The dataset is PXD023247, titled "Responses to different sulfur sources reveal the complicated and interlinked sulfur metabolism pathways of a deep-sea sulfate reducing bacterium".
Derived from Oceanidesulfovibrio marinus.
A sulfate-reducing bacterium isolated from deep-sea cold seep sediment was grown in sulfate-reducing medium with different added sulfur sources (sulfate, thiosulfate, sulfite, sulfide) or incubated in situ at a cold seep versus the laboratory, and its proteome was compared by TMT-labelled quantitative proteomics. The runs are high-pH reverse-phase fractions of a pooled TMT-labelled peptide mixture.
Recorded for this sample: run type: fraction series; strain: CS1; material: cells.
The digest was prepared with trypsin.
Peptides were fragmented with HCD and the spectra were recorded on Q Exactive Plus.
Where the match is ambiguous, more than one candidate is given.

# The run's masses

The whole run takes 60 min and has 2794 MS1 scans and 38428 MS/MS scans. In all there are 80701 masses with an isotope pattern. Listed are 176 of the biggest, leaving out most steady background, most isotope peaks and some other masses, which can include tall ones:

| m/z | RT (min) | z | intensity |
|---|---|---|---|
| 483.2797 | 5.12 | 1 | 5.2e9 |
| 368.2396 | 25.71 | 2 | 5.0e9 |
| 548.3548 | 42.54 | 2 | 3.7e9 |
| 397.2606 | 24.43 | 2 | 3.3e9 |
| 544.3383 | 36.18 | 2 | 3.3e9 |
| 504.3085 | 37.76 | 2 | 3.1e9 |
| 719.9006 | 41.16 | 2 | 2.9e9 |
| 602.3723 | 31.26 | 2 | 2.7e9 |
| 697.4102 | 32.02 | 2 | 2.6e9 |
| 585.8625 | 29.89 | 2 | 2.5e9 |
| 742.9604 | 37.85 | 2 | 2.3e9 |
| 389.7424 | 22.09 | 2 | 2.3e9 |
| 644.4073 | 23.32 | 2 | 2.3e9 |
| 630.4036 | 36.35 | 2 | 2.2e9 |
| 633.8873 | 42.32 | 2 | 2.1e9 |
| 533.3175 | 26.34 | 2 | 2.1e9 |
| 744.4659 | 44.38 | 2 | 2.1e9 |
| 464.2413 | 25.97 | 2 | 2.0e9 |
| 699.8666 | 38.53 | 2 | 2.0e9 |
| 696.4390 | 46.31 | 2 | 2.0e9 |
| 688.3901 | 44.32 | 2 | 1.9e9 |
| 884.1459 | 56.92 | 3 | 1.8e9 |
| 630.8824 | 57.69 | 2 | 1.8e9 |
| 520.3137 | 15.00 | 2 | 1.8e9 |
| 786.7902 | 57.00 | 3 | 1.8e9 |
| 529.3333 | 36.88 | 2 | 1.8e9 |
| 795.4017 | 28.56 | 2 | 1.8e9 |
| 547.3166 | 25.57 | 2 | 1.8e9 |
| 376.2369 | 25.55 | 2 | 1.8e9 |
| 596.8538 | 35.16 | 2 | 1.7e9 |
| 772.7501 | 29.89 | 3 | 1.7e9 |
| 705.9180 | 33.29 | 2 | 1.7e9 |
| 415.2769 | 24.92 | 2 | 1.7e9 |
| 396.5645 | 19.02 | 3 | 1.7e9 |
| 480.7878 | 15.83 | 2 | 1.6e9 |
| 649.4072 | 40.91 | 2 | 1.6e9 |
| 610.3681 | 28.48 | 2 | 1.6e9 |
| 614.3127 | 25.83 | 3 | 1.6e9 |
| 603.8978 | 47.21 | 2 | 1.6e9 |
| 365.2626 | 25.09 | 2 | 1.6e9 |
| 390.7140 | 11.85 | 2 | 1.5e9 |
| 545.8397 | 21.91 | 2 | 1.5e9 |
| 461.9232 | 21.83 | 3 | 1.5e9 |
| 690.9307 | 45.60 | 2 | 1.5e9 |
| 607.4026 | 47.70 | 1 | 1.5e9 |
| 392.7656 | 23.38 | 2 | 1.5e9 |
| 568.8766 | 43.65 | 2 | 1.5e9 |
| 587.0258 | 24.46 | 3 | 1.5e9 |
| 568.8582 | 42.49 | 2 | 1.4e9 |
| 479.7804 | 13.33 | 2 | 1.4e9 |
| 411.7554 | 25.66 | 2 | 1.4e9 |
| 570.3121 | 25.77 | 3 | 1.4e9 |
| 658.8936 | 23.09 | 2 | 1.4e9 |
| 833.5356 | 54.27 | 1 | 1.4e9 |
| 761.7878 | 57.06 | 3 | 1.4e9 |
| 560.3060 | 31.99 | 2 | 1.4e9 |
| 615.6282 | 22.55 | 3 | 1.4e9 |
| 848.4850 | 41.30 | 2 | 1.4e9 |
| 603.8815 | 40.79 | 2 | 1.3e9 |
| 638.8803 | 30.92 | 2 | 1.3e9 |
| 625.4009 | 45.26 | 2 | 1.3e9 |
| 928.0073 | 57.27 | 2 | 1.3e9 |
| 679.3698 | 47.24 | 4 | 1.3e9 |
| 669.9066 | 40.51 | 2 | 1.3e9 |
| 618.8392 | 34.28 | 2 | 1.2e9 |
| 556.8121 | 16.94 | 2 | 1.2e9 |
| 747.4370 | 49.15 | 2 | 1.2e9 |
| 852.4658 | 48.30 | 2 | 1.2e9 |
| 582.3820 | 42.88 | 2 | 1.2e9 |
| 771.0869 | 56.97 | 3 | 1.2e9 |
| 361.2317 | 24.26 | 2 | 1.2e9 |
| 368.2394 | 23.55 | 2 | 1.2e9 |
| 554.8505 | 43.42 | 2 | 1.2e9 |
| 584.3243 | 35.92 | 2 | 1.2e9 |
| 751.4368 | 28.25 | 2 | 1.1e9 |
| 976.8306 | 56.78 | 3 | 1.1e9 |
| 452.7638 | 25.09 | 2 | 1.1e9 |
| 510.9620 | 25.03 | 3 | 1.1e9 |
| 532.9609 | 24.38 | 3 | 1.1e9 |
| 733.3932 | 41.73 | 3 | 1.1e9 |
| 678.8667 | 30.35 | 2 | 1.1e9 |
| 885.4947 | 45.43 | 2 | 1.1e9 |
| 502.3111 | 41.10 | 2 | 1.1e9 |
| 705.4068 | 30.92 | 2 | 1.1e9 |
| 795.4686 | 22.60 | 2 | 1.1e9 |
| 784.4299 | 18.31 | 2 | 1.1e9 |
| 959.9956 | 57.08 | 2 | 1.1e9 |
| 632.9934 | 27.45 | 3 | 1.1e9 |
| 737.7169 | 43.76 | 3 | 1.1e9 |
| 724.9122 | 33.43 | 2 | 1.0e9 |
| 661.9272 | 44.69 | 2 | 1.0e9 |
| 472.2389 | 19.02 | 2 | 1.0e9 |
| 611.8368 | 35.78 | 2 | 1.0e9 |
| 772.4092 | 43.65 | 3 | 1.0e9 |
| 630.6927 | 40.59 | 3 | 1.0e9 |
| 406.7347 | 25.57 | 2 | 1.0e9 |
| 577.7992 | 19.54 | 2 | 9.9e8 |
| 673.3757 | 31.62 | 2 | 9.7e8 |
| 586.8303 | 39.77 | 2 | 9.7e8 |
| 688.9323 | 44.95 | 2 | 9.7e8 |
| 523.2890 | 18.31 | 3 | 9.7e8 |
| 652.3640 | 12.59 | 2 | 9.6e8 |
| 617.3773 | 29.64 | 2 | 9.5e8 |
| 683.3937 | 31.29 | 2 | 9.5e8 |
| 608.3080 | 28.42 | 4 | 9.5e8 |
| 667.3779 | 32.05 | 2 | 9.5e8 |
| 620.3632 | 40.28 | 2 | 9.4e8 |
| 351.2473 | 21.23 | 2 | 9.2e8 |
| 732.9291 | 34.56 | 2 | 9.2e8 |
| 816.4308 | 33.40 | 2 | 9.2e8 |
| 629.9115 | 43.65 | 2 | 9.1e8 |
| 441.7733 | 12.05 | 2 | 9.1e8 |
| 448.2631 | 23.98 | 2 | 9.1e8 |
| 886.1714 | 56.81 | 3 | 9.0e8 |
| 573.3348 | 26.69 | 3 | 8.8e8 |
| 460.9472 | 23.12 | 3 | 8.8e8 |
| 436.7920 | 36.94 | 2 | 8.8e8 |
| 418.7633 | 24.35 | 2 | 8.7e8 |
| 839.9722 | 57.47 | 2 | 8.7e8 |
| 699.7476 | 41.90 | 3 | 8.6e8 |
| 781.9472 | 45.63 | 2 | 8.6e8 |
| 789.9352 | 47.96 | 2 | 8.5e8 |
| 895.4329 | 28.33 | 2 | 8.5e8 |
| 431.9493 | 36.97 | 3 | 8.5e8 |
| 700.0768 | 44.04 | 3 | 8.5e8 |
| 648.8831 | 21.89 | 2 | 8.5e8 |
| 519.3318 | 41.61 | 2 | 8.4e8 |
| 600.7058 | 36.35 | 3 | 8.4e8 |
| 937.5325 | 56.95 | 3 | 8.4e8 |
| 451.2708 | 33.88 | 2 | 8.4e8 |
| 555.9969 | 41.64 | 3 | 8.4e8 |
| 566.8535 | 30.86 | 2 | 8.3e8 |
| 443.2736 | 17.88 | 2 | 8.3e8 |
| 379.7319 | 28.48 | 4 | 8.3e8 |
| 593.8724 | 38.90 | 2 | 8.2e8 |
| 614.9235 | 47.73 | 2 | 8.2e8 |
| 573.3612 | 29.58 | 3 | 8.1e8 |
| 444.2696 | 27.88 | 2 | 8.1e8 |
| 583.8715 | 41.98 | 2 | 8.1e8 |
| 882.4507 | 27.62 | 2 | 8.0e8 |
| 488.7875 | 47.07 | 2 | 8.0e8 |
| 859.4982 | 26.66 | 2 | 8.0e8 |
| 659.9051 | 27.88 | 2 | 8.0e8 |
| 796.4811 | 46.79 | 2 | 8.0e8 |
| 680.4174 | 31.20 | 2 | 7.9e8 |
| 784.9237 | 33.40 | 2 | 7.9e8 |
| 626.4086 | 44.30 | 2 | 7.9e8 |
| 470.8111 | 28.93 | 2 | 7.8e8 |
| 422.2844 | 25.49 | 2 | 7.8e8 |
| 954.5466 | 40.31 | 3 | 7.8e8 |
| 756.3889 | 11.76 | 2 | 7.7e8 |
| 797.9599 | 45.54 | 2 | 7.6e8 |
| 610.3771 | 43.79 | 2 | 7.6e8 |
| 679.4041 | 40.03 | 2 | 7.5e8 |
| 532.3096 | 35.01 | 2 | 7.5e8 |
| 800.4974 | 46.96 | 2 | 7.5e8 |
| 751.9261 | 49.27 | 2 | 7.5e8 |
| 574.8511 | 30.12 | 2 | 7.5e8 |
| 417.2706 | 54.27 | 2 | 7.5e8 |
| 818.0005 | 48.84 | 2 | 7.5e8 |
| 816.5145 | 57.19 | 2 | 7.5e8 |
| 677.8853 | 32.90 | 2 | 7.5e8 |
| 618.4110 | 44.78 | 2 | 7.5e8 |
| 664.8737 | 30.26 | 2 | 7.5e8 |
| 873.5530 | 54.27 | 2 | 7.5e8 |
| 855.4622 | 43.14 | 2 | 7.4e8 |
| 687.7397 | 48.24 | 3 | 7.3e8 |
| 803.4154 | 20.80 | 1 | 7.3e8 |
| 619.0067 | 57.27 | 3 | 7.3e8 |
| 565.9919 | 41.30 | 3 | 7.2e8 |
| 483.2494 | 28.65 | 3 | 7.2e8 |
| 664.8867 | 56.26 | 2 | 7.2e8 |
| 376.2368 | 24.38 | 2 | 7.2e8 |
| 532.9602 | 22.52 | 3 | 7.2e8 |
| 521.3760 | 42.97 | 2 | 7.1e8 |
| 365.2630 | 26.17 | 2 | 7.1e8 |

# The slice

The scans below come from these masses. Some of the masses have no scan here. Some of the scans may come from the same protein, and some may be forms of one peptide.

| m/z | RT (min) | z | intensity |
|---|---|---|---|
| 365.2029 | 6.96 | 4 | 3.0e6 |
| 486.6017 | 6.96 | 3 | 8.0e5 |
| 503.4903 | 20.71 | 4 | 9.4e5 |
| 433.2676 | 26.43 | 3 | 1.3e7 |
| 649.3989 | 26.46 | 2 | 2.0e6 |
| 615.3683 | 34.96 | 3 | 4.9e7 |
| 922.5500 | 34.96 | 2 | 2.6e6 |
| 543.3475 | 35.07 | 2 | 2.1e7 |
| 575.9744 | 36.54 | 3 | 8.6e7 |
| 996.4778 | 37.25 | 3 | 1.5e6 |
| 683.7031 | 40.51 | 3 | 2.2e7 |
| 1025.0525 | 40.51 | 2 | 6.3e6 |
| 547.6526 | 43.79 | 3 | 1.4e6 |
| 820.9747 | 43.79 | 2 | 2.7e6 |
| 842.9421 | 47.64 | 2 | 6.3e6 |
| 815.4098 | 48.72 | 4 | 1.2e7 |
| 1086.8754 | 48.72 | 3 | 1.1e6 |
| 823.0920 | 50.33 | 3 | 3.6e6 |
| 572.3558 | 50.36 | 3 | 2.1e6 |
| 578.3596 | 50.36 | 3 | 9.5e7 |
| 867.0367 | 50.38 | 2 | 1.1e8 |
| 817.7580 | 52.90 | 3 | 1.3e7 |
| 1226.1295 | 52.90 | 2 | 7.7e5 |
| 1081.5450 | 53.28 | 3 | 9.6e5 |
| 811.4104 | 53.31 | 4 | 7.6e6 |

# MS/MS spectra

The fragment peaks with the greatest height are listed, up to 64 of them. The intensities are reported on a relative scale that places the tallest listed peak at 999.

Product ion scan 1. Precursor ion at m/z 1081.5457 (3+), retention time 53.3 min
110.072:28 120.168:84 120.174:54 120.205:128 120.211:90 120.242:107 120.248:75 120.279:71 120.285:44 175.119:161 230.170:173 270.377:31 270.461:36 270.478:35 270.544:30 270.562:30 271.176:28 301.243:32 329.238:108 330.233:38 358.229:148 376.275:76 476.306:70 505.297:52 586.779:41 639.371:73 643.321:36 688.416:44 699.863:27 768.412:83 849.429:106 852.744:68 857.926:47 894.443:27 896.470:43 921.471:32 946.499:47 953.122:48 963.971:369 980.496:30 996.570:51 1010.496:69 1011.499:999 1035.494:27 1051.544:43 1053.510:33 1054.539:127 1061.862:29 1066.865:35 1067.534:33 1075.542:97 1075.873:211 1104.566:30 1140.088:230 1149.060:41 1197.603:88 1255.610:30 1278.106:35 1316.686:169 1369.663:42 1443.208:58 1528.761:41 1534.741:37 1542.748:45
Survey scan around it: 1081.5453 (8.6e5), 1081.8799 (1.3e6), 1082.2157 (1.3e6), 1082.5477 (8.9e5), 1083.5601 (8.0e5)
Peak assignments:
* 110.07 = Imm-H
* 175.12 = y(1)
* 230.17 = whole tag
* 271.18 = y(2)-NH3
* 330.23 = a(1)
* 358.23 = b(1)
* 505.30 = b(2)
* 586.78 = b(8)^2
* 643.32 = b(9)^2
* 688.42 = y(6)
* 699.86 = b(10)^2
* 849.43 = b(5)
* 857.93 = b(12)^2
* 946.50 = y(8)
* 963.97 = b(14)^2
* 1035.49 = b(7)
* 1075.54 = y(9)
* 1075.87 = p-NH3^3
* 1104.57 = y(18)^2
* 1140.09 = y(19)^2
* 1149.06 = b(17)^2
* 1197.60 = y(20)^2
* 1278.11 = b(19)^2
* 1316.69 = y(11)
* 1369.66 = y(23)^2
* 1443.21 = y(24)^2
* 1528.76 = y(13)
* 1534.74 = b(24)^2
Peptide call: [TMT6plex]-QFTQDDAHILC[Carbamidomethyl]RPDQLEEEIMGVIR, 99%

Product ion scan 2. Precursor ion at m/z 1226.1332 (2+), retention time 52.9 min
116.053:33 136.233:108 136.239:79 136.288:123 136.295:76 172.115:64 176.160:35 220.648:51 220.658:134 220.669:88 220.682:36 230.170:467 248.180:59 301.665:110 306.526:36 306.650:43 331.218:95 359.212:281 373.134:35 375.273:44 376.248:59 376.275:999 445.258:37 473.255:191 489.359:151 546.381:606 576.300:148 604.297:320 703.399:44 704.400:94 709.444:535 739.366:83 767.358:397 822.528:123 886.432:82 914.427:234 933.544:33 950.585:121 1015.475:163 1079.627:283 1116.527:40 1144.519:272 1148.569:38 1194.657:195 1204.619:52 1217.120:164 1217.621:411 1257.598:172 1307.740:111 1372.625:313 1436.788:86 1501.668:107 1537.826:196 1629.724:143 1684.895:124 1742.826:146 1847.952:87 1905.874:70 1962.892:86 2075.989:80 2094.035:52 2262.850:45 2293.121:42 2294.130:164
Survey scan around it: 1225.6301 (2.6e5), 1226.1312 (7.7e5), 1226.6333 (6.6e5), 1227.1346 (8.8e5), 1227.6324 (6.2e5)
Peak assignments:
* 230.17 = whole tag
* 331.22 = a(1)
* 359.21 = b(1)
* 373.13 = int DEQ
* 376.28 = y(1)
* 445.26 = a(2)
* 473.26 = b(2)
* 489.36 = y(2)
* 546.38 = y(3)
* 576.30 = a(3)
* 604.30 = b(3)
* 709.44 = y(4)
* 739.37 = a(4)
* 767.36 = b(4)
* 822.53 = y(5)
* 886.43 = a(5)
* 914.43 = b(5)
* 950.59 = y(6)
* 1015.48 = b(6)
* 1079.63 = y(7)
* 1116.53 = a(7)
* 1144.52 = b(7)
* 1194.66 = y(8)
* 1217.12 = p-H2O^2
* 1217.62 = p-NH3^2
* 1257.60 = b(8)
* 1307.74 = y(9)
* 1372.63 = b(9)
* 1436.79 = y(10)
* 1501.67 = b(10)
* 1537.83 = y(11)
* 1629.72 = b(11)
* 1684.90 = y(12)
* 1742.83 = b(12)
* 1847.95 = y(13)
* 1905.87 = b(13)
* 1962.89 = b(14)
* 2075.99 = b(15)
Peptide call: [TMT6plex]-ENMYFTEIDEQIYGIK[TMT6plex], 99%

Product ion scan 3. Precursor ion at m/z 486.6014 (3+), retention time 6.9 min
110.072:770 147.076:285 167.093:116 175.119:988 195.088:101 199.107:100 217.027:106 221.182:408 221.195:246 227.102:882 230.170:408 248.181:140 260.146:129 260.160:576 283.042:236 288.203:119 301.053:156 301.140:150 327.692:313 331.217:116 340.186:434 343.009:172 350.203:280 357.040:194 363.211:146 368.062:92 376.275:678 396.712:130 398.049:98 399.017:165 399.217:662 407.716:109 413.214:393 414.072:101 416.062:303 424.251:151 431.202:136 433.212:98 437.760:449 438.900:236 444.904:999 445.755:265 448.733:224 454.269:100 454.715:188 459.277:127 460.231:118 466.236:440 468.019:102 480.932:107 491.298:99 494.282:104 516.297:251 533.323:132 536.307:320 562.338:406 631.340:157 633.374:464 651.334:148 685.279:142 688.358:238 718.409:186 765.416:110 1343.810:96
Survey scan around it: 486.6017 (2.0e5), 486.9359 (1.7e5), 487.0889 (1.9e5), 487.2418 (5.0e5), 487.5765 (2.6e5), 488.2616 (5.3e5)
Peak assignments:
* 110.07 = Imm-H
* 230.17 = whole tag
* 331.22 = b(1)
* 376.28 = y(1)
* 413.21 = b(5)^2
* 448.73 = b(6)^2
* 480.93 = p-NH3^3
* 491.30 = y(2)
* 494.28 = b(2)
* 562.34 = y(3)
* 631.34 = b(3)
* 633.37 = y(4)
* 688.36 = b(4)
Peptide call: [TMT6plex]-TYHGHAADK[TMT6plex], 99%

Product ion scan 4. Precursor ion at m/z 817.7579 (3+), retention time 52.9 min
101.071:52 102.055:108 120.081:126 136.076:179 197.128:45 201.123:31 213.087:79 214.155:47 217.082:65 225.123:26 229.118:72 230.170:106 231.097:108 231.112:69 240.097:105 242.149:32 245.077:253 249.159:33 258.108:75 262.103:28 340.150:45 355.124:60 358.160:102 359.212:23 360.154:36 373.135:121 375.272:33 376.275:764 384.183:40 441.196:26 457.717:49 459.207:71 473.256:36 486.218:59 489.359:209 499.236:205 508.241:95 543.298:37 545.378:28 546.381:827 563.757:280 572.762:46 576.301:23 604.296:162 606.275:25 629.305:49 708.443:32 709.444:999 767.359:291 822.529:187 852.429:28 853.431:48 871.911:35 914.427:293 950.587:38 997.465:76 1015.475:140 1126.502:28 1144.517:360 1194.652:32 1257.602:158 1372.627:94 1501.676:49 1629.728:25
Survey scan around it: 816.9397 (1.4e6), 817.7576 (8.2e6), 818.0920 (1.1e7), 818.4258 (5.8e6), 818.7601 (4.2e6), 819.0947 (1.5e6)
The same neutral mass as scan 2, in a different charge state and at about the same time. The peaks in common include that scan's b(11), y(1), y(2), y(3), y(4), y(5), y(6) and y(8).
Peak assignments:
* 101.07 = Imm-Q
* 102.06 = Imm-E
* 120.08 = Imm-F
* 136.08 = Imm-Y
* 201.12 = int ID-CO
* 213.09 = int TE-H2O
* 214.16 = int QI-CO
* 217.08 = int DE-CO
* 229.12 = int ID
* 230.17 = whole tag
* 231.10 = int TE
* 240.10 = int EQ-H2O
* 242.15 = int QI
* 245.08 = int DE
* 258.11 = int EQ
* 340.15 = int EID-H2O
* 355.12 = int DEQ-H2O
* 358.16 = int EID
* 359.21 = b(1)
* 373.14 = int DEQ
* 376.28 = y(1)
* 459.21 = int TEID
* 473.26 = b(2)
* 486.22 = int IDEQ
* 489.36 = y(2)
* 546.38 = y(3)
* 576.30 = a(3)
* 604.30 = b(3)
* 709.44 = y(4)
* 767.36 = b(4)
* 822.53 = y(5)
* 914.43 = b(5)
* 950.59 = y(6)
* 997.47 = b(6)-H2O
* 1015.48 = b(6)
* 1126.50 = b(7)-H2O
* 1144.52 = b(7)
* 1194.65 = y(8)
* 1257.60 = b(8)
* 1372.63 = b(9)
* 1501.68 = b(10)
* 1629.73 = b(11)
Peptide call: [TMT6plex]-ENMYFTEIDEQIYGIK[TMT6plex], 99%

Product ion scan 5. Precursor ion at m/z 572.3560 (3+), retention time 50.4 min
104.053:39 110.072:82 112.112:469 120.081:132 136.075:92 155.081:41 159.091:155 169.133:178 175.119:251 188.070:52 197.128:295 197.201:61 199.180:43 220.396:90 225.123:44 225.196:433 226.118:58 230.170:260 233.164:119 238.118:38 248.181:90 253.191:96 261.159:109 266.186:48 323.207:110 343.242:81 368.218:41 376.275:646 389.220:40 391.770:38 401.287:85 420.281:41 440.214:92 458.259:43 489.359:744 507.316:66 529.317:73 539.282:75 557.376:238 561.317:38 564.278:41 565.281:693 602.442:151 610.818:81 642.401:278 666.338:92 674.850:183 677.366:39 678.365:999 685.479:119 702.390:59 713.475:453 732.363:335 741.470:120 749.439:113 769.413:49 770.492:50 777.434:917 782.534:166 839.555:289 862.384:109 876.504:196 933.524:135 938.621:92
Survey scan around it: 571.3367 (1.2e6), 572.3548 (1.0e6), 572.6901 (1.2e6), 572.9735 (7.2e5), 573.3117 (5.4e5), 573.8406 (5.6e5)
Peak assignments:
* 136.08 = Imm-Y
* 155.08 = int GP
* 169.13 = int T[Dehydrated]I-CO
* 197.13 = int T[Dehydrated]I
* 230.17 = whole tag
* 238.12 = int GPT[Dehydrated]
* 343.24 = y(4)^2
* 376.28 = y(1)
* 391.77 = y(5)^2
* 420.28 = y(6)^2
* 489.36 = y(2)
* 565.28 = b(3)
* 602.44 = y(3)
* 678.37 = b(4)
* 685.48 = y(4)
* 749.44 = a(5)
* 777.43 = b(5)
* 782.53 = y(5)
* 839.56 = y(6)
* 876.50 = b(6)
* 933.52 = b(7)
* 938.62 = y(7)
Peptide call: [TMT6plex]-GYDIVVGPT[Dehydrated]ILK[TMT6plex], 90%

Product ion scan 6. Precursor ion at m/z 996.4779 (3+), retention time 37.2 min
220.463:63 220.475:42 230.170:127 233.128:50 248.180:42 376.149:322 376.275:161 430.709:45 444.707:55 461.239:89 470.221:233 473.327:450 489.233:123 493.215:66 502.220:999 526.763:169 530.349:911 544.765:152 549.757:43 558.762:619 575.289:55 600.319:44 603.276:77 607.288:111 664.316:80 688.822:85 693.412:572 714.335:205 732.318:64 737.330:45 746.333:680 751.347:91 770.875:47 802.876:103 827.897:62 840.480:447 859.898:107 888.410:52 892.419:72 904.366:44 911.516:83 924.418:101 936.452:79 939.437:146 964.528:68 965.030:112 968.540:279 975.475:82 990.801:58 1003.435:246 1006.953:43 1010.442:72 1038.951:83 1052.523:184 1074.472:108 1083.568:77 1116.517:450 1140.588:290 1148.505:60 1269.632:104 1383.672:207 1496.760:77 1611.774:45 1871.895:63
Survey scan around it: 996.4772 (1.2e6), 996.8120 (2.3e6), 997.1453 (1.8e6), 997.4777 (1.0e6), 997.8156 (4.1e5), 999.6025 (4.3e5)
Peak assignments:
* 230.17 = whole tag
* 376.15 = int PYD
* 376.28 = y(1)
* 444.71 = b(6)^2
* 473.33 = y(2)
* 489.23 = int DLPY
* 493.22 = b(7)-H2O^2
* 502.22 = b(7)^2
* 530.35 = y(3)
* 549.76 = b(8)-H2O^2
* 558.76 = b(8)^2
* 600.32 = b(4)-CH4SO
* 603.28 = int PYDIN
* 607.29 = b(9)^2
* 664.32 = b(4)
* 688.82 = b(10)^2
* 693.41 = y(4)
* 732.32 = int PYDINE
* 737.33 = b(11)-H2O^2
* 746.33 = b(11)^2
* 751.35 = b(5)
* 802.88 = b(12)^2
* 840.48 = y(5)
* 859.90 = b(13)^2
* 888.41 = b(6)
* 911.52 = y(6)
* 924.42 = b(14)^2
* 936.45 = y(15)^2
* 939.44 = b(7)-CH4SO
* 968.54 = y(7)
* 990.80 = p-NH3^3
* 1003.44 = b(7)
* 1010.44 = b(16)^2
* 1038.95 = b(17)^2
* 1052.52 = b(8)-CH4SO
* 1074.47 = b(18)^2
* 1083.57 = y(8)
* 1116.52 = b(8)
* 1140.59 = y(9)
* 1269.63 = y(10)
* 1383.67 = y(11)
* 1496.76 = y(12)
* 1611.77 = y(13)
* 1871.90 = y(15)
Peptide call: [TMT6plex]-SAM[Oxidation]ESHDLPYDINEGDGAFYGPK[TMT6plex], 99%

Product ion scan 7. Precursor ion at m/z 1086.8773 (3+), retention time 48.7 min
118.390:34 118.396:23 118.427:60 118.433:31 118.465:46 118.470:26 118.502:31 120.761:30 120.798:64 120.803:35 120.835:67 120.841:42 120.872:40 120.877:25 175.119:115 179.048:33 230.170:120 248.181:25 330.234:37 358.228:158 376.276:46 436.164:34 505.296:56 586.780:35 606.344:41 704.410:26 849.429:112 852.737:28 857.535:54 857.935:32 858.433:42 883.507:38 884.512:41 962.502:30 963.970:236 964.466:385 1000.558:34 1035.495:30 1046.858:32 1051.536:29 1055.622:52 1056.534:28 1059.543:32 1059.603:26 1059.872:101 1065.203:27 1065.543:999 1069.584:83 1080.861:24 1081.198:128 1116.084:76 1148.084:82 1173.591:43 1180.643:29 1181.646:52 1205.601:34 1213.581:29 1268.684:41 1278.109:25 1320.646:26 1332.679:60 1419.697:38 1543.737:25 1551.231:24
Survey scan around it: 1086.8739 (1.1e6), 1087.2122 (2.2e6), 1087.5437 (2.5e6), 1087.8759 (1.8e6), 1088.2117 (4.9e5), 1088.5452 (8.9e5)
Against scan 1, the neutral mass is about 15.99 Da heavier. Shared peaks include that scan's b(2), b(5), b(7), b(8)^2, b(12)^2, b(14)^2, b(19)^2 and y(1). Moved by the same mass, divided by the ion's charge: that scan's y(6) to 704.41, y(8) to 962.50, y(11) to 1332.68, y(19)^2 to 1148.08, y(20)^2 to 1205.60.
Peak assignments:
* 175.12 = y(1)
* 230.17 = whole tag
* 330.23 = a(1)
* 358.23 = b(1)
* 505.30 = b(2)
* 586.78 = b(8)^2
* 606.34 = b(3)
* 704.41 = y(6)
* 849.43 = b(5)
* 857.94 = b(12)^2
* 858.43 = b(12)^2+i
* 962.50 = y(8)
* 963.97 = b(14)^2
* 964.47 = b(6)
* 1035.50 = b(7)
* 1065.54 = p-CH4SO^3
* 1080.86 = p-H2O^3
* 1081.20 = p-NH3^3
* 1116.08 = y(19)-CH4SO^2
* 1148.08 = y(19)^2
* 1173.59 = y(20)-CH4SO^2
* 1205.60 = y(20)^2
* 1213.58 = b(18)^2
* 1268.68 = y(11)-CH4SO
* 1278.11 = b(19)^2
* 1332.68 = y(11)
Peptide call: [TMT6plex]-QFTQDDAHILC[Carbamidomethyl]RPDQLEEEIM[Oxidation]GVIR, 99%

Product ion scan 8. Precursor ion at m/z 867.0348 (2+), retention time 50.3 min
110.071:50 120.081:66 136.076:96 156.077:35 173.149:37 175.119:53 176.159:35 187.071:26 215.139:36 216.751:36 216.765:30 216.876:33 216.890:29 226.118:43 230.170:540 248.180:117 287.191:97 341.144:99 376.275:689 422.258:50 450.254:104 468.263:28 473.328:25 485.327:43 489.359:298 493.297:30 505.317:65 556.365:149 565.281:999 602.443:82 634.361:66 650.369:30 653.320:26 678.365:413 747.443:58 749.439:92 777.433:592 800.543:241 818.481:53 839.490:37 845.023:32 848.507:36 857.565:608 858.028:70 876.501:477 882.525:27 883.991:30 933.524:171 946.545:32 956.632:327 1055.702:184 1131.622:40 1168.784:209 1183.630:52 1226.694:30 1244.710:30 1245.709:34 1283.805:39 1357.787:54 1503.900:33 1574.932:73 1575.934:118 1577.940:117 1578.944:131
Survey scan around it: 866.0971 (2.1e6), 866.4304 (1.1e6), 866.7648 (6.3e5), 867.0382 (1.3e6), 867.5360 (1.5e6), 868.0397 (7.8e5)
Compared with scan 5, this peptide measures about 18.01 Da heavier. The peaks in common include that scan's b(3), b(4), b(5), b(6), b(7), y(1), y(2) and y(3). Shifted by that mass: scan 5's y(5) to 800.54, y(6) to 857.57, y(7) to 956.63.
Peak assignments:
* 136.08 = Imm-Y
* 215.14 = int TI
* 230.17 = whole tag
* 287.19 = b(1)
* 376.28 = y(1)
* 422.26 = a(2)
* 450.25 = b(2)
* 489.36 = y(2)
* 565.28 = b(3)
* 602.44 = y(3)
* 650.37 = a(4)
* 678.37 = b(4)
* 749.44 = a(5)
* 777.43 = b(5)
* 800.54 = y(5)
* 848.51 = a(6)
* 857.57 = y(6)
* 858.03 = p-H2O^2
* 876.50 = b(6)
* 933.52 = b(7)
* 956.63 = y(7)
* 1055.70 = y(8)
* 1131.62 = b(9)
* 1168.78 = y(9)
* 1226.69 = b(10)-H2O
* 1244.71 = b(10)
* 1245.71 = b(10)+i
* 1283.81 = y(10)
* 1357.79 = b(11)
Peptide call: [TMT6plex]-GYDIVVGPTILK[TMT6plex], 99%

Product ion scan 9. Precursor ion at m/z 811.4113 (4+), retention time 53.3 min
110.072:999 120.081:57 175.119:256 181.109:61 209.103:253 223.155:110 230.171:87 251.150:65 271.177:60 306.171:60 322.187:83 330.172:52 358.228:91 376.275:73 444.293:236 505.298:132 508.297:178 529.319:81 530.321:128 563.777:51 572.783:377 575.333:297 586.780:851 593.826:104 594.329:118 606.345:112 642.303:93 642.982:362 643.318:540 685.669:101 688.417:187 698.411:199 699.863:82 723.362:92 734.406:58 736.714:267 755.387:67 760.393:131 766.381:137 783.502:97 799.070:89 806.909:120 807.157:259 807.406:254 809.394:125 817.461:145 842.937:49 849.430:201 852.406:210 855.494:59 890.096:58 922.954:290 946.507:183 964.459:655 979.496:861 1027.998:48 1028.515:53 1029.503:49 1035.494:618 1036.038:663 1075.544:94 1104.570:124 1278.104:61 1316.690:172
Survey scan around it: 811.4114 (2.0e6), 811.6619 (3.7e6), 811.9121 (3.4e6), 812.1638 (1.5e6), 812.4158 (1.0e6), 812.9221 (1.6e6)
Same neutral mass as scan 1, at another charge and at about the same time. Recurring here: that scan's b(10)^2, b(19)^2, y(1), y(6), y(8), y(9), y(11) and y(18)^2.
Peak assignments:
* 110.07 = Imm-H
* 120.08 = Imm-F
* 175.12 = y(1)
* 181.11 = int AH-CO
* 209.10 = int AH
* 223.16 = int HI-CO
* 230.17 = whole tag
* 251.15 = int HI
* 271.18 = y(2)-NH3
* 322.19 = int AHI
* 358.23 = b(1)
* 444.29 = y(4)
* 505.30 = b(2)
* 575.33 = y(5)
* 586.78 = b(8)^2
* 606.35 = b(3)
* 642.98 = b(14)^3
* 643.32 = b(9)^2
* 685.67 = b(15)^3
* 688.42 = y(6)
* 699.86 = b(10)^2
* 723.36 = b(16)^3
* 734.41 = b(4)
* 736.71 = y(18)^3
* 760.39 = y(19)^3
* 766.38 = b(17)^3
* 806.91 = p-H2O^4
* 807.16 = p-NH3^4
* 807.41 = p-NH3^4+i
* 809.39 = b(18)^3
* 817.46 = y(7)
* 842.94 = y(14)^2
* 849.43 = b(5)
* 852.41 = b(19)^3
* 890.10 = b(20)^3
* 922.95 = y(15)^2
* 946.51 = y(8)
* 964.46 = b(6)
* 979.50 = y(16)^2
* 1028.00 = b(15)^2
* 1035.49 = b(7)
* 1036.04 = y(17)^2
* 1075.54 = y(9)
* 1104.57 = y(18)^2
* 1278.10 = b(19)^2
* 1316.69 = y(11)
Peptide call: [TMT6plex]-QFTQDDAHILC[Carbamidomethyl]RPDQLEEEIMGVIR, 99%

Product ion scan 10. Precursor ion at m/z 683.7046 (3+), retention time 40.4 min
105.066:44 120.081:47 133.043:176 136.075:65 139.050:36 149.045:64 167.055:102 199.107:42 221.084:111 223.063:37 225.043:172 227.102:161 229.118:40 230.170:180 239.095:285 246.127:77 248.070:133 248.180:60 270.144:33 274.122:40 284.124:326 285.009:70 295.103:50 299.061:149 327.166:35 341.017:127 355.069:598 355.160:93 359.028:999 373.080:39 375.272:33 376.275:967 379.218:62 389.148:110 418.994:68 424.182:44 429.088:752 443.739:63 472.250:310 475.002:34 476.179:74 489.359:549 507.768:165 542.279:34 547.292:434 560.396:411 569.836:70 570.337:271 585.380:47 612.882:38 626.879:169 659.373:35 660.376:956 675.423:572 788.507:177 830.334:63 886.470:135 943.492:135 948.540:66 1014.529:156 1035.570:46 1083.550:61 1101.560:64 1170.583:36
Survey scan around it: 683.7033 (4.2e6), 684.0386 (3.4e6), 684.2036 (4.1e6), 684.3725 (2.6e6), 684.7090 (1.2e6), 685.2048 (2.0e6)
Peak assignments:
* 133.04 = Imm-C(cam)
* 199.11 = int PE-CO
* 227.10 = int PE
* 229.12 = int DI
* 230.17 = whole tag
* 246.13 = int C[Carbamidomethyl]L-CO
* 248.07 = int SC[Carbamidomethyl]
* 274.12 = int C[Carbamidomethyl]L
* 284.12 = int PEG
* 355.16 = int PEGA
* 376.28 = y(1)
* 389.15 = int C[Carbamidomethyl]LD
* 476.18 = int SC[Carbamidomethyl]LD
* 489.36 = y(2)
* 547.29 = b(3)
* 560.40 = y(3)
* 660.38 = b(4)
* 675.42 = y(4)
* 788.51 = y(5)
* 886.47 = b(6)
* 943.49 = b(7)
* 948.54 = y(6)
* 1014.53 = b(8)
* 1035.57 = y(7)
* 1083.55 = b(9)-H2O
* 1101.56 = b(9)
Peptide call: [TMT6plex]-TTDIPEGASC[Carbamidomethyl]LDALK[TMT6plex], 99%

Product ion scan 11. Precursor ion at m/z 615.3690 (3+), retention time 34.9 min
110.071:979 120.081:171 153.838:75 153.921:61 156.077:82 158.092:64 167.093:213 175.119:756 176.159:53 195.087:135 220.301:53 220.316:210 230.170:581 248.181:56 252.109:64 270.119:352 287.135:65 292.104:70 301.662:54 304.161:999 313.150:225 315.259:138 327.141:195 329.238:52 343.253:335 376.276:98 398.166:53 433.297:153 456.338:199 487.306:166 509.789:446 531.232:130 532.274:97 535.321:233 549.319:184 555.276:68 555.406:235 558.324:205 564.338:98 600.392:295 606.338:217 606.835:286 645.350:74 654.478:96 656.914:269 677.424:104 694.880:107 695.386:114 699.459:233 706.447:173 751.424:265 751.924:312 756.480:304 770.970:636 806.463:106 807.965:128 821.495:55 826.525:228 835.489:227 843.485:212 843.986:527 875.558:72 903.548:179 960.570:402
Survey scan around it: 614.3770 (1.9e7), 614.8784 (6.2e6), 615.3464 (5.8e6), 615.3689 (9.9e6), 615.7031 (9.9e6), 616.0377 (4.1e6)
Peak assignments:
* 158.09 = y(1)-NH3
* 175.12 = y(1)
* 230.17 = whole tag
* 287.14 = y(2)-NH3
* 304.16 = y(2)
* 315.26 = a(1)
* 343.25 = b(1)
* 456.34 = b(2)
* 509.79 = y(6)^2
* 532.27 = y(4)
* 555.41 = b(3)
* 645.35 = y(9)^2
* 654.48 = b(4)
* 656.91 = b(8)^2
* 694.88 = y(10)^2
* 695.39 = y(10)^2+i
* 706.45 = b(9)^2
* 751.42 = y(11)^2
* 751.92 = y(11)^2+i
* 770.97 = b(10)^2
* 826.53 = b(6)
* 835.49 = b(11)^2
Peptide call: [TMT6plex]-ILVVGDK[TMT6plex]EVEER, 99%

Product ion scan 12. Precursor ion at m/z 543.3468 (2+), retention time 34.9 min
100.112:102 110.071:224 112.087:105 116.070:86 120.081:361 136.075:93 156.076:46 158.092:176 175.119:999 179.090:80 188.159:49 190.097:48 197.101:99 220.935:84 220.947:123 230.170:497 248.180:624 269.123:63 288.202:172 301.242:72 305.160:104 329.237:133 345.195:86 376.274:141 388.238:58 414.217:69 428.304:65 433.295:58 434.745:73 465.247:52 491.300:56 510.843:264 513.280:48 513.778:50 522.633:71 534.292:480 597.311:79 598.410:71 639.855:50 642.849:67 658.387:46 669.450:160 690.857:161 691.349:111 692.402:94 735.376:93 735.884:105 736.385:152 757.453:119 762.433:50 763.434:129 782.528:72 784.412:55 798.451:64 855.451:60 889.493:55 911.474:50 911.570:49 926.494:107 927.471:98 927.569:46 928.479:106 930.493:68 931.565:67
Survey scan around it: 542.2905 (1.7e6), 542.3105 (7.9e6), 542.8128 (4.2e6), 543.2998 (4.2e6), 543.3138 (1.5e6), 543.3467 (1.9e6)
Peak assignments:
* 112.09 = Imm-R-NH3
* 158.09 = y(1)-NH3
* 175.12 = y(1)
* 230.17 = whole tag
* 301.24 = a(1)
* 329.24 = b(1)
* 428.30 = b(2)
* 598.41 = b(4)
* 658.39 = y(6)
* 669.45 = b(5)
* 757.45 = y(7)
* 782.53 = b(6)
* 911.57 = b(7)
Peptide call: [TMT6plex]-VVLGAIER, 98%

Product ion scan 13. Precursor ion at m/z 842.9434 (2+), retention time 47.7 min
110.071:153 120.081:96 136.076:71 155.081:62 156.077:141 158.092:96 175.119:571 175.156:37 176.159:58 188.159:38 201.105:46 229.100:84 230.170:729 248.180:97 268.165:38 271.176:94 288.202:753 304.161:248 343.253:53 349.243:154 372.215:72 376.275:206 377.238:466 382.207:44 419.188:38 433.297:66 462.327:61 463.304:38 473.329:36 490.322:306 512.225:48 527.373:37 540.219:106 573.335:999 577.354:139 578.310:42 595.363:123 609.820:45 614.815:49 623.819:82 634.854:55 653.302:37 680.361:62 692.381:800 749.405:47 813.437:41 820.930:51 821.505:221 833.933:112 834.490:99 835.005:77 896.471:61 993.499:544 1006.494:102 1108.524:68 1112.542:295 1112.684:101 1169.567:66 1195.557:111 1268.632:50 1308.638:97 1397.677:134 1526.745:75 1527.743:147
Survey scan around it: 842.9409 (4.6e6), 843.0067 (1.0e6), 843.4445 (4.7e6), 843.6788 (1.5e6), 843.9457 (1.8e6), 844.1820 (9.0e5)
Peak assignments:
* 120.08 = Imm-F
* 158.09 = y(1)-NH3
* 175.12 = y(1)
* 230.17 = whole tag
* 271.18 = y(2)-NH3
* 288.20 = y(2)
* 349.24 = a(1)
* 377.24 = b(1)
* 462.33 = a(2)
* 490.32 = b(2)
* 573.34 = y(5)
* 577.35 = b(3)
* 692.38 = b(4)
* 749.41 = b(5)
* 833.93 = p-H2O^2
* 896.47 = b(6)
* 993.50 = y(9)
* 1108.52 = y(10)
* 1112.54 = b(8)
* 1169.57 = b(9)
* 1195.56 = y(11)
* 1268.63 = b(10)
* 1308.64 = y(12)
* 1397.68 = b(11)
Peptide call: [TMT6plex]-FLSN[Deamidated]GFTDGVEIR, 50%; or [TMT6plex]-FLSN[Deamidated]GFTDGVELR, 50%

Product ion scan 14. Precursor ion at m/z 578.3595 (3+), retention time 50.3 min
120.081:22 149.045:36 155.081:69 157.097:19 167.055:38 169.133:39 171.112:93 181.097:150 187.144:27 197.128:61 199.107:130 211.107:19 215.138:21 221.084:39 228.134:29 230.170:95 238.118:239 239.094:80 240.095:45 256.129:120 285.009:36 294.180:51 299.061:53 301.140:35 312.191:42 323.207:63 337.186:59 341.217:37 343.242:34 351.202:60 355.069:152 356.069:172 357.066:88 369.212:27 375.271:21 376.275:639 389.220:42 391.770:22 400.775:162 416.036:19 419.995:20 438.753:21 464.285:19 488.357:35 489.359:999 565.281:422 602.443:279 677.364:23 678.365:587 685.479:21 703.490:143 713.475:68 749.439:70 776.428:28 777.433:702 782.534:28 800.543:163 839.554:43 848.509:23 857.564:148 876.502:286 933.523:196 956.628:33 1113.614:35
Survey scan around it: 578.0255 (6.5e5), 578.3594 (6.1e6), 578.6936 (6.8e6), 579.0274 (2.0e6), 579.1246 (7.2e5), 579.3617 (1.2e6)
The same neutral mass as scan 8, in a different charge state and at about the same time. The peaks in common include scan 8's b(6), b(7), y(1), y(2), y(3), y(5), y(6) and y(7).
Peak assignments:
* 155.08 = int GP
* 157.10 = int VG
* 171.11 = int PT-CO
* 181.10 = int PT-H2O
* 187.14 = int TI-CO
* 197.13 = int TI-H2O
* 199.11 = int PT
* 215.14 = int TI
* 230.17 = whole tag
* 238.12 = int GPT-H2O
* 256.13 = int GPT
* 294.18 = int PTI-H2O
* 312.19 = int PTI
* 343.24 = y(4)-H2O^2
* 369.21 = int GPTI
* 376.28 = y(1)
* 391.77 = y(5)-H2O^2
* 400.78 = y(5)^2
* 489.36 = y(2)
* 565.28 = b(3)
* 602.44 = y(3)
* 678.37 = b(4)
* 685.48 = y(4)-H2O
* 703.49 = y(4)
* 749.44 = a(5)
* 777.43 = b(5)
* 782.53 = y(5)-H2O
* 800.54 = y(5)
* 839.55 = y(6)-H2O
* 848.51 = a(6)
* 857.56 = y(6)
* 876.50 = b(6)
* 933.52 = b(7)
* 956.63 = y(7)
* 1113.61 = b(9)-H2O
Peptide call: [TMT6plex]-GYDIVVGPTILK[TMT6plex], 99%

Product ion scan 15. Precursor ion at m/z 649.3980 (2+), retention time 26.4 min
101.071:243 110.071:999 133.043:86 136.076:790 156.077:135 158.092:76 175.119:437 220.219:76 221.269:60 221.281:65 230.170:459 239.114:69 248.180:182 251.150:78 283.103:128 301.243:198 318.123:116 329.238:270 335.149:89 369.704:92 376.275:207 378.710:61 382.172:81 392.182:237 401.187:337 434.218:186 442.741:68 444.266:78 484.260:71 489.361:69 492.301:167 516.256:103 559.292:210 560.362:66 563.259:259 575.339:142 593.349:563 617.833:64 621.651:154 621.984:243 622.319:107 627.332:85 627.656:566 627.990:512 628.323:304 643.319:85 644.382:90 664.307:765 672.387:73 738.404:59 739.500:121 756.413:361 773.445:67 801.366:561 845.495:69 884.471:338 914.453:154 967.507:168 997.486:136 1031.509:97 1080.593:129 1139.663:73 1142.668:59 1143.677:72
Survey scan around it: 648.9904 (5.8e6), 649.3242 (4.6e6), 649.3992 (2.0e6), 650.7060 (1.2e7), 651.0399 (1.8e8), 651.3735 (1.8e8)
Peak assignments:
* 110.07 = Imm-H
* 230.17 = whole tag
* 301.24 = a(1)
* 329.24 = b(1)
* 376.28 = y(1)
* 444.27 = b(2)
* 489.36 = y(2)
* 559.29 = b(3)
* 739.50 = y(4)
Peptide call: [TMT6plex]-VDDHLIK[TMT6plex], 45%

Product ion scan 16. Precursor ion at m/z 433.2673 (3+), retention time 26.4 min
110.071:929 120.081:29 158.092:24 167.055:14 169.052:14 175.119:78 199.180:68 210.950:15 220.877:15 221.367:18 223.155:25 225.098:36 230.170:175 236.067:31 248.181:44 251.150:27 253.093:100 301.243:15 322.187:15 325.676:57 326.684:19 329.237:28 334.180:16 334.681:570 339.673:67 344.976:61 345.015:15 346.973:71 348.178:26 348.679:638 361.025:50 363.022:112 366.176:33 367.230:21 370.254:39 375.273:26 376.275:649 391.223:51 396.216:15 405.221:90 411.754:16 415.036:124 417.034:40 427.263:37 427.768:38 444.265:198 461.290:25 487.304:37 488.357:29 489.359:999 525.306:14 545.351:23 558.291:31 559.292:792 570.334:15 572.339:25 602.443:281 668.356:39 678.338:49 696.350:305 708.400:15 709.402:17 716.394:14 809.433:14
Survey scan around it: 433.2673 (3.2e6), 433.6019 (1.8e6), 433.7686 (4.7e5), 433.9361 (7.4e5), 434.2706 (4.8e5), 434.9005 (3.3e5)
Peak assignments:
* 110.07 = Imm-H
* 223.16 = int HL-CO
* 225.10 = int DH-CO
* 230.17 = whole tag
* 251.15 = int HL
* 253.09 = int DH
* 301.24 = a(1)
* 329.24 = b(1)
* 339.67 = b(4)-H2O^2
* 348.68 = b(4)^2
* 366.18 = int DHL
* 370.25 = y(4)^2
* 376.28 = y(1)
* 396.22 = b(5)-H2O^2
* 405.22 = b(5)^2
* 427.26 = p-H2O^3
* 427.77 = y(5)^2
* 444.27 = b(2)
* 489.36 = y(2)
* 559.29 = b(3)
* 602.44 = y(3)
* 668.36 = a(4)
* 678.34 = b(4)-H2O
* 696.35 = b(4)
* 809.43 = b(5)
Peptide call: [TMT6plex]-VDDHLIK[TMT6plex], 99%

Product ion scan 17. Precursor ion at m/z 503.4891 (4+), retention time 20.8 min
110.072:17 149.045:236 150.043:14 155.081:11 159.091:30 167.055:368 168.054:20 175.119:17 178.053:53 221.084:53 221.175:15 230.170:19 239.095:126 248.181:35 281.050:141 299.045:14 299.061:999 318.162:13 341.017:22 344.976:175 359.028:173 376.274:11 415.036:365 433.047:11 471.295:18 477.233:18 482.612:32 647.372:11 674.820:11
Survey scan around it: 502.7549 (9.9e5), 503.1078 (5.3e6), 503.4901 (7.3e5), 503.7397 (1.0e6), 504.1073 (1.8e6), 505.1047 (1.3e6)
Peak assignments: -
Peptide call: unidentified

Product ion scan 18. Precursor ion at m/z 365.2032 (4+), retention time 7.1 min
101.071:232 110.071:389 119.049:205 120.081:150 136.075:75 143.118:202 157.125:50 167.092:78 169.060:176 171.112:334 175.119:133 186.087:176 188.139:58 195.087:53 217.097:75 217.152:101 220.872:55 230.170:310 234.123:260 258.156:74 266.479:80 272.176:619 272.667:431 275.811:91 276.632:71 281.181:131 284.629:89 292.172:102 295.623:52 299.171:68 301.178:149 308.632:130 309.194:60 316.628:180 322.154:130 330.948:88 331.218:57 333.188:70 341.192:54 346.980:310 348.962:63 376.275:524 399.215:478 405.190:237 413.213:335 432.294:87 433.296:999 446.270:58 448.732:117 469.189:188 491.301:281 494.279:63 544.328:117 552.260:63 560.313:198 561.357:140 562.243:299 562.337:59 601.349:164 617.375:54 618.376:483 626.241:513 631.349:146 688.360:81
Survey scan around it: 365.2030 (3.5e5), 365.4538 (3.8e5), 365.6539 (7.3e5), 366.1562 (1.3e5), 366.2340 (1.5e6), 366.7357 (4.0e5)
Same neutral mass as scan 3, in a different charge state and at about the same time. Shared peaks include scan 3's b(1), b(2), b(4), b(5)^2, b(6)^2, y(1), y(2) and y(3).
Peak assignments:
* 110.07 = Imm-H
* 136.08 = Imm-Y
* 230.17 = whole tag
* 272.67 = y(3)-H2O^2
* 275.81 = b(5)^3
* 331.22 = b(1)
* 376.28 = y(1)
* 413.21 = b(5)^2
* 448.73 = b(6)^2
* 491.30 = y(2)
* 494.28 = b(2)
* 544.33 = y(3)-H2O
* 562.34 = y(3)
* 688.36 = b(4)
Peptide call: [TMT6plex]-TYHGHAADK[TMT6plex], 99%

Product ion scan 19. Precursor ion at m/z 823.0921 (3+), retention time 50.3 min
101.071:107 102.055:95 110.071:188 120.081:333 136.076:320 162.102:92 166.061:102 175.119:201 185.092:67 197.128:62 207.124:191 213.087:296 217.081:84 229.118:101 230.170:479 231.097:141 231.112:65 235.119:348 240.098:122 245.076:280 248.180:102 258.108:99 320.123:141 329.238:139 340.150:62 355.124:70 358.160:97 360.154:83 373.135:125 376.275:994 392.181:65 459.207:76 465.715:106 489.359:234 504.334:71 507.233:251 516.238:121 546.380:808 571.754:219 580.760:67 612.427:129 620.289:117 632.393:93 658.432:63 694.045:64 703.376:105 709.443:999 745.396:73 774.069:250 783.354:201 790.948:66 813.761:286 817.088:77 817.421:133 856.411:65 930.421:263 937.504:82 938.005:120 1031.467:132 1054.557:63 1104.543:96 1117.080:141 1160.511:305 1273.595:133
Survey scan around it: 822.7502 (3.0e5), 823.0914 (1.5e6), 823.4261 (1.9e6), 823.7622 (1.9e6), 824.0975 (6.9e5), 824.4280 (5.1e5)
Against scan 4, the neutral mass is about 16.00 Da heavier. Shared peaks include scan 4's y(1), y(2), y(3) and y(4). Moved by the same mass: scan 4's b(3) to 620.29, b(4) to 783.35, b(5) to 930.42, b(6) to 1031.47, b(7) to 1160.51.
Peak assignments:
* 101.07 = Imm-Q
* 102.06 = Imm-E
* 120.08 = Imm-F
* 136.08 = Imm-Y
* 213.09 = int TE-H2O
* 217.08 = int DE-CO
* 229.12 = int ID
* 230.17 = whole tag
* 231.10 = int TE
* 240.10 = int EQ-H2O
* 245.08 = int DE
* 258.11 = int EQ
* 340.15 = int EID-H2O
* 355.12 = int DEQ-H2O
* 358.16 = int EID
* 373.14 = int DEQ
* 376.28 = y(1)
* 459.21 = int TEID
* 489.36 = y(2)
* 546.38 = y(3)
* 620.29 = b(3)
* 709.44 = y(4)
* 783.35 = b(4)
* 817.09 = p-H2O^3
* 817.42 = p-H2O^3+i
* 930.42 = b(5)
* 1031.47 = b(6)
* 1160.51 = b(7)
* 1273.60 = b(8)
Peptide call: [TMT6plex]-ENM[Oxidation]YFTEIDEQIYGIK[TMT6plex], 99%

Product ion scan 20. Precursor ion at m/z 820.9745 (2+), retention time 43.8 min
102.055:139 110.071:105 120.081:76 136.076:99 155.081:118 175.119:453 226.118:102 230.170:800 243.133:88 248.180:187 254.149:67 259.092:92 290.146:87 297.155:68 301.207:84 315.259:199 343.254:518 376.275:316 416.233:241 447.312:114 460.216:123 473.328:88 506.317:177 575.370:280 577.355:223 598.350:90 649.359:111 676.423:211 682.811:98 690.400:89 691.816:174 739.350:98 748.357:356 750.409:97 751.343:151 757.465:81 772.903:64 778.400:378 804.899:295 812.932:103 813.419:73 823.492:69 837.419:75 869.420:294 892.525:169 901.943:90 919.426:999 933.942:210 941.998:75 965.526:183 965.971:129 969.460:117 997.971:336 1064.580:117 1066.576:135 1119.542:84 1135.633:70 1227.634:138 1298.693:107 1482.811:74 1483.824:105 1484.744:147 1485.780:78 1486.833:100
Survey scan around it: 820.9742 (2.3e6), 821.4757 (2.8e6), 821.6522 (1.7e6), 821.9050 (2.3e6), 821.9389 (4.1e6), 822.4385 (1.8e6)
Peak assignments:
* 120.08 = Imm-F
* 136.08 = Imm-Y
* 230.17 = whole tag
* 315.26 = a(1)
* 343.25 = b(1)
* 376.28 = y(1)
* 447.31 = y(2)
* 506.32 = b(2)
* 575.37 = y(3)
* 577.36 = b(3)
* 676.42 = b(4)
* 690.40 = y(4)
* 823.49 = b(5)
* 965.53 = y(6)
* 1066.58 = b(7)
* 1135.63 = y(8)
* 1298.69 = y(9)
Peptide call: [TMT6plex]-LYAVFQDQAK[TMT6plex], 99%
Likely interfering peptide: [TMT6plex]-ADYGDISLLYGAR (2+, m/z 821.94): y(1) 175.12, b(2) 416.23, b(5) 751.34, y(8) 892.53, y(10) 1064.58, y(11) 1227.63

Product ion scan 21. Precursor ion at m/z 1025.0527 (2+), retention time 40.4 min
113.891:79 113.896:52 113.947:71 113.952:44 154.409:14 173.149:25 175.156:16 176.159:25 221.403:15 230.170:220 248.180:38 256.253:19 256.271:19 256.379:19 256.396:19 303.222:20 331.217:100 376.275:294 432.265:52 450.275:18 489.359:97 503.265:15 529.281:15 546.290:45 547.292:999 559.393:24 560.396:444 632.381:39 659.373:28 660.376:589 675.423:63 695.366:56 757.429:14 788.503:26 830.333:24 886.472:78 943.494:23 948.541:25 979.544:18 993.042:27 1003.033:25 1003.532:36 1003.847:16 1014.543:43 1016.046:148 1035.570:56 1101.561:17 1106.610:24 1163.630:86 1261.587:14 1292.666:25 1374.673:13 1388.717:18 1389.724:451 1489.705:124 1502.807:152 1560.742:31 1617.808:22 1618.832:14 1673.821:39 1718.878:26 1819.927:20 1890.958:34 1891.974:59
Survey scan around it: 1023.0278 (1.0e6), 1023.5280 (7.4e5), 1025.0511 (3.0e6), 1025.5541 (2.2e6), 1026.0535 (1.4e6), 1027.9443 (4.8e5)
The same neutral mass as scan 10, at another charge and at about the same time. Shared peaks include that scan's b(9), y(1), y(2), y(3), y(4), y(5), y(6) and y(7).
Peak assignments:
* 230.17 = whole tag
* 303.22 = a(1)
* 331.22 = b(1)
* 376.28 = y(1)
* 432.27 = b(2)
* 489.36 = y(2)
* 529.28 = b(3)-H2O
* 547.29 = b(3)
* 560.40 = y(3)
* 632.38 = a(4)
* 660.38 = b(4)
* 675.42 = y(4)
* 695.37 = y(11)^2
* 757.43 = b(5)
* 788.50 = y(5)
* 886.47 = b(6)
* 943.49 = b(7)
* 948.54 = y(6)
* 1016.05 = p-H2O^2
* 1035.57 = y(7)
* 1101.56 = b(9)
* 1106.61 = y(8)
* 1163.63 = y(9)
* 1261.59 = b(10)
* 1292.67 = y(10)
* 1374.67 = b(11)
* 1389.72 = y(11)
* 1489.71 = b(12)
* 1502.81 = y(12)
* 1560.74 = b(13)
* 1673.82 = b(14)
* 1718.88 = y(14)
Peptide call: [TMT6plex]-TTDIPEGASC[Carbamidomethyl]LDALK[TMT6plex], 99%

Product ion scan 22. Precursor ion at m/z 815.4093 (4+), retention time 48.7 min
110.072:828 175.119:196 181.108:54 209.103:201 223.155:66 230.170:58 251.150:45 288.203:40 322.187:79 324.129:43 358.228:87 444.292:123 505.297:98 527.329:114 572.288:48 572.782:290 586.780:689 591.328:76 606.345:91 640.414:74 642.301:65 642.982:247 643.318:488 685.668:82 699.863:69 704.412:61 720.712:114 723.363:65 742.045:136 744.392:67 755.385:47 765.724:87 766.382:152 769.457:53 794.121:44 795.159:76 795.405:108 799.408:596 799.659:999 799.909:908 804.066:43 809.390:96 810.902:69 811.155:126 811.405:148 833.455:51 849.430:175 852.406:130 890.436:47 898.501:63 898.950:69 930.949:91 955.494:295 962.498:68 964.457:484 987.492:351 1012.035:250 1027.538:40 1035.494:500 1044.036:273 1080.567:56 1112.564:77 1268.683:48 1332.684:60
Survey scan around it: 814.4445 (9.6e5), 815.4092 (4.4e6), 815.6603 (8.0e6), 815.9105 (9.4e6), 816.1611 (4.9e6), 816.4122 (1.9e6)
The same neutral mass as scan 7, at another charge and at about the same time. The peaks in common include scan 7's b(5), b(6), b(7), b(8)^2, y(1), y(6), y(8) and y(11).
Peak assignments:
* 110.07 = Imm-H
* 175.12 = y(1)
* 181.11 = int AH-CO
* 209.10 = int AH
* 223.16 = int HI-CO
* 230.17 = whole tag
* 251.15 = int HI
* 288.20 = y(2)
* 322.19 = int AHI
* 324.13 = int DAH
* 358.23 = b(1)
* 444.29 = y(4)
* 505.30 = b(2)
* 527.33 = y(5)-CH4SO
* 572.29 = b(12)^3
* 586.78 = b(8)^2
* 591.33 = y(5)
* 606.35 = b(3)
* 640.41 = y(6)-CH4SO
* 642.98 = b(14)^3
* 643.32 = b(9)^2
* 685.67 = b(15)^3
* 699.86 = b(10)^2
* 704.41 = y(6)
* 723.36 = b(16)^3
* 742.05 = y(18)^3
* 765.72 = y(19)^3
* 766.38 = b(17)^3
* 769.46 = y(7)-CH4SO
* 799.41 = p-CH4SO^4
* 799.66 = p-CH4SO^4+i
* 799.91 = p-CH4SO^4+2i
* 804.07 = y(20)^3
* 809.39 = b(18)^3
* 810.90 = p-H2O^4
* 811.16 = p-NH3^4
* 811.41 = p-NH3^4+i
* 833.46 = y(7)
* 849.43 = b(5)
* 852.41 = b(19)^3
* 898.50 = y(8)-CH4SO
* 898.95 = y(15)-CH4SO^2
* 930.95 = y(15)^2
* 955.49 = y(16)-CH4SO^2
* 962.50 = y(8)
* 964.46 = b(6)
* 987.49 = y(16)^2
* 1012.04 = y(17)-CH4SO^2
* 1027.54 = y(9)-CH4SO
* 1035.49 = b(7)
* 1044.04 = y(17)^2
* 1080.57 = y(18)-CH4SO^2
* 1112.56 = y(18)^2
* 1268.68 = y(11)-CH4SO
* 1332.68 = y(11)
Peptide call: [TMT6plex]-QFTQDDAHILC[Carbamidomethyl]RPDQLEEEIM[Oxidation]GVIR, 99%

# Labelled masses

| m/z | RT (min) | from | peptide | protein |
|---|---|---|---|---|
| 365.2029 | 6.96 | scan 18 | [TMT6plex]-TYHGHAADK[TMT6plex] | rpsS |
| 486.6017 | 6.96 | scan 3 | [TMT6plex]-TYHGHAADK[TMT6plex] | rpsS |
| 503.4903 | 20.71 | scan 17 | unknown | - |
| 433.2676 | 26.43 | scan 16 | [TMT6plex]-VDDHLIK[TMT6plex] | rpsS |
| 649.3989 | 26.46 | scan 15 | [TMT6plex]-VDDHLIK[TMT6plex] (only a guess) | rpsS, if the peptide is right |
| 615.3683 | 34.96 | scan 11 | [TMT6plex]-ILVVGDK[TMT6plex]EVEER | thrS |
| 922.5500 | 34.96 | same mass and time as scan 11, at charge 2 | [TMT6plex]-ILVVGDK[TMT6plex]EVEER | thrS |
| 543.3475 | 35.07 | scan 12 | [TMT6plex]-VVLGAIER | thrS |
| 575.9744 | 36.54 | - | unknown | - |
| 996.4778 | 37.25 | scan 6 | [TMT6plex]-SAM[Oxidation]ESHDLPYDINEGDGAFYGPK[TMT6plex] | thrS |
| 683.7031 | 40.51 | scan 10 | [TMT6plex]-TTDIPEGASC[Carbamidomethyl]LDALK[TMT6plex] | thrS |
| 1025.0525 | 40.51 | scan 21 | [TMT6plex]-TTDIPEGASC[Carbamidomethyl]LDALK[TMT6plex] | thrS |
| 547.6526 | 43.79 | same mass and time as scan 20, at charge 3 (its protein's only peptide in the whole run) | [TMT6plex]-LYAVFQDQAK[TMT6plex] | priA (rests on one peptide) |
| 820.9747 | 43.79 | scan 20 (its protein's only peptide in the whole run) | [TMT6plex]-LYAVFQDQAK[TMT6plex] | priA (rests on one peptide) |
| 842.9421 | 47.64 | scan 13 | [TMT6plex]-FLSN[Deamidated]GFTDGVEIR (I or L uncertain) | histidine kinase (A0ABX6NKB4) |
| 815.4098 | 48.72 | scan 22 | [TMT6plex]-QFTQDDAHILC[Carbamidomethyl]RPDQLEEEIM[Oxidation]GVIR | thrS |
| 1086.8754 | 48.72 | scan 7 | [TMT6plex]-QFTQDDAHILC[Carbamidomethyl]RPDQLEEEIM[Oxidation]GVIR | thrS |
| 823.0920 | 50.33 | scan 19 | [TMT6plex]-ENM[Oxidation]YFTEIDEQIYGIK[TMT6plex] | thrS |
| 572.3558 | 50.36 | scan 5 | [TMT6plex]-GYDIVVGPT[Dehydrated]ILK[TMT6plex] | thrS |
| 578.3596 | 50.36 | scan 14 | [TMT6plex]-GYDIVVGPTILK[TMT6plex] | thrS |
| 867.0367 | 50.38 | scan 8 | [TMT6plex]-GYDIVVGPTILK[TMT6plex] | thrS |
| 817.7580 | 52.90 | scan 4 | [TMT6plex]-ENMYFTEIDEQIYGIK[TMT6plex] | thrS |
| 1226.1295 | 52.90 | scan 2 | [TMT6plex]-ENMYFTEIDEQIYGIK[TMT6plex] | thrS |
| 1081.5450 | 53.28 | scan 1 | [TMT6plex]-QFTQDDAHILC[Carbamidomethyl]RPDQLEEEIMGVIR | thrS |
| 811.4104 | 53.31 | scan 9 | [TMT6plex]-QFTQDDAHILC[Carbamidomethyl]RPDQLEEEIMGVIR | thrS |

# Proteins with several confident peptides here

- Scans 1, 2, 4, 5, 6, 7, 8, 9, 10, 11, 12, 14, 19, 21 and 22: 7 peptides of Threonine--tRNA ligase (thrS, A0ABX6NJM7). These scans cover residues 9-23, 288-299, 314-329, 377-401, 441-463, 511-518 and 591-602 of its 651 residues.
- Scans 3, 16 and 18: 2 peptides of Small ribosomal subunit protein uS19 (rpsS, A0A6P1ZCM3). These scans cover residues 11-17 and 79-87 of its 93 residues. Scan 15 may belong here too.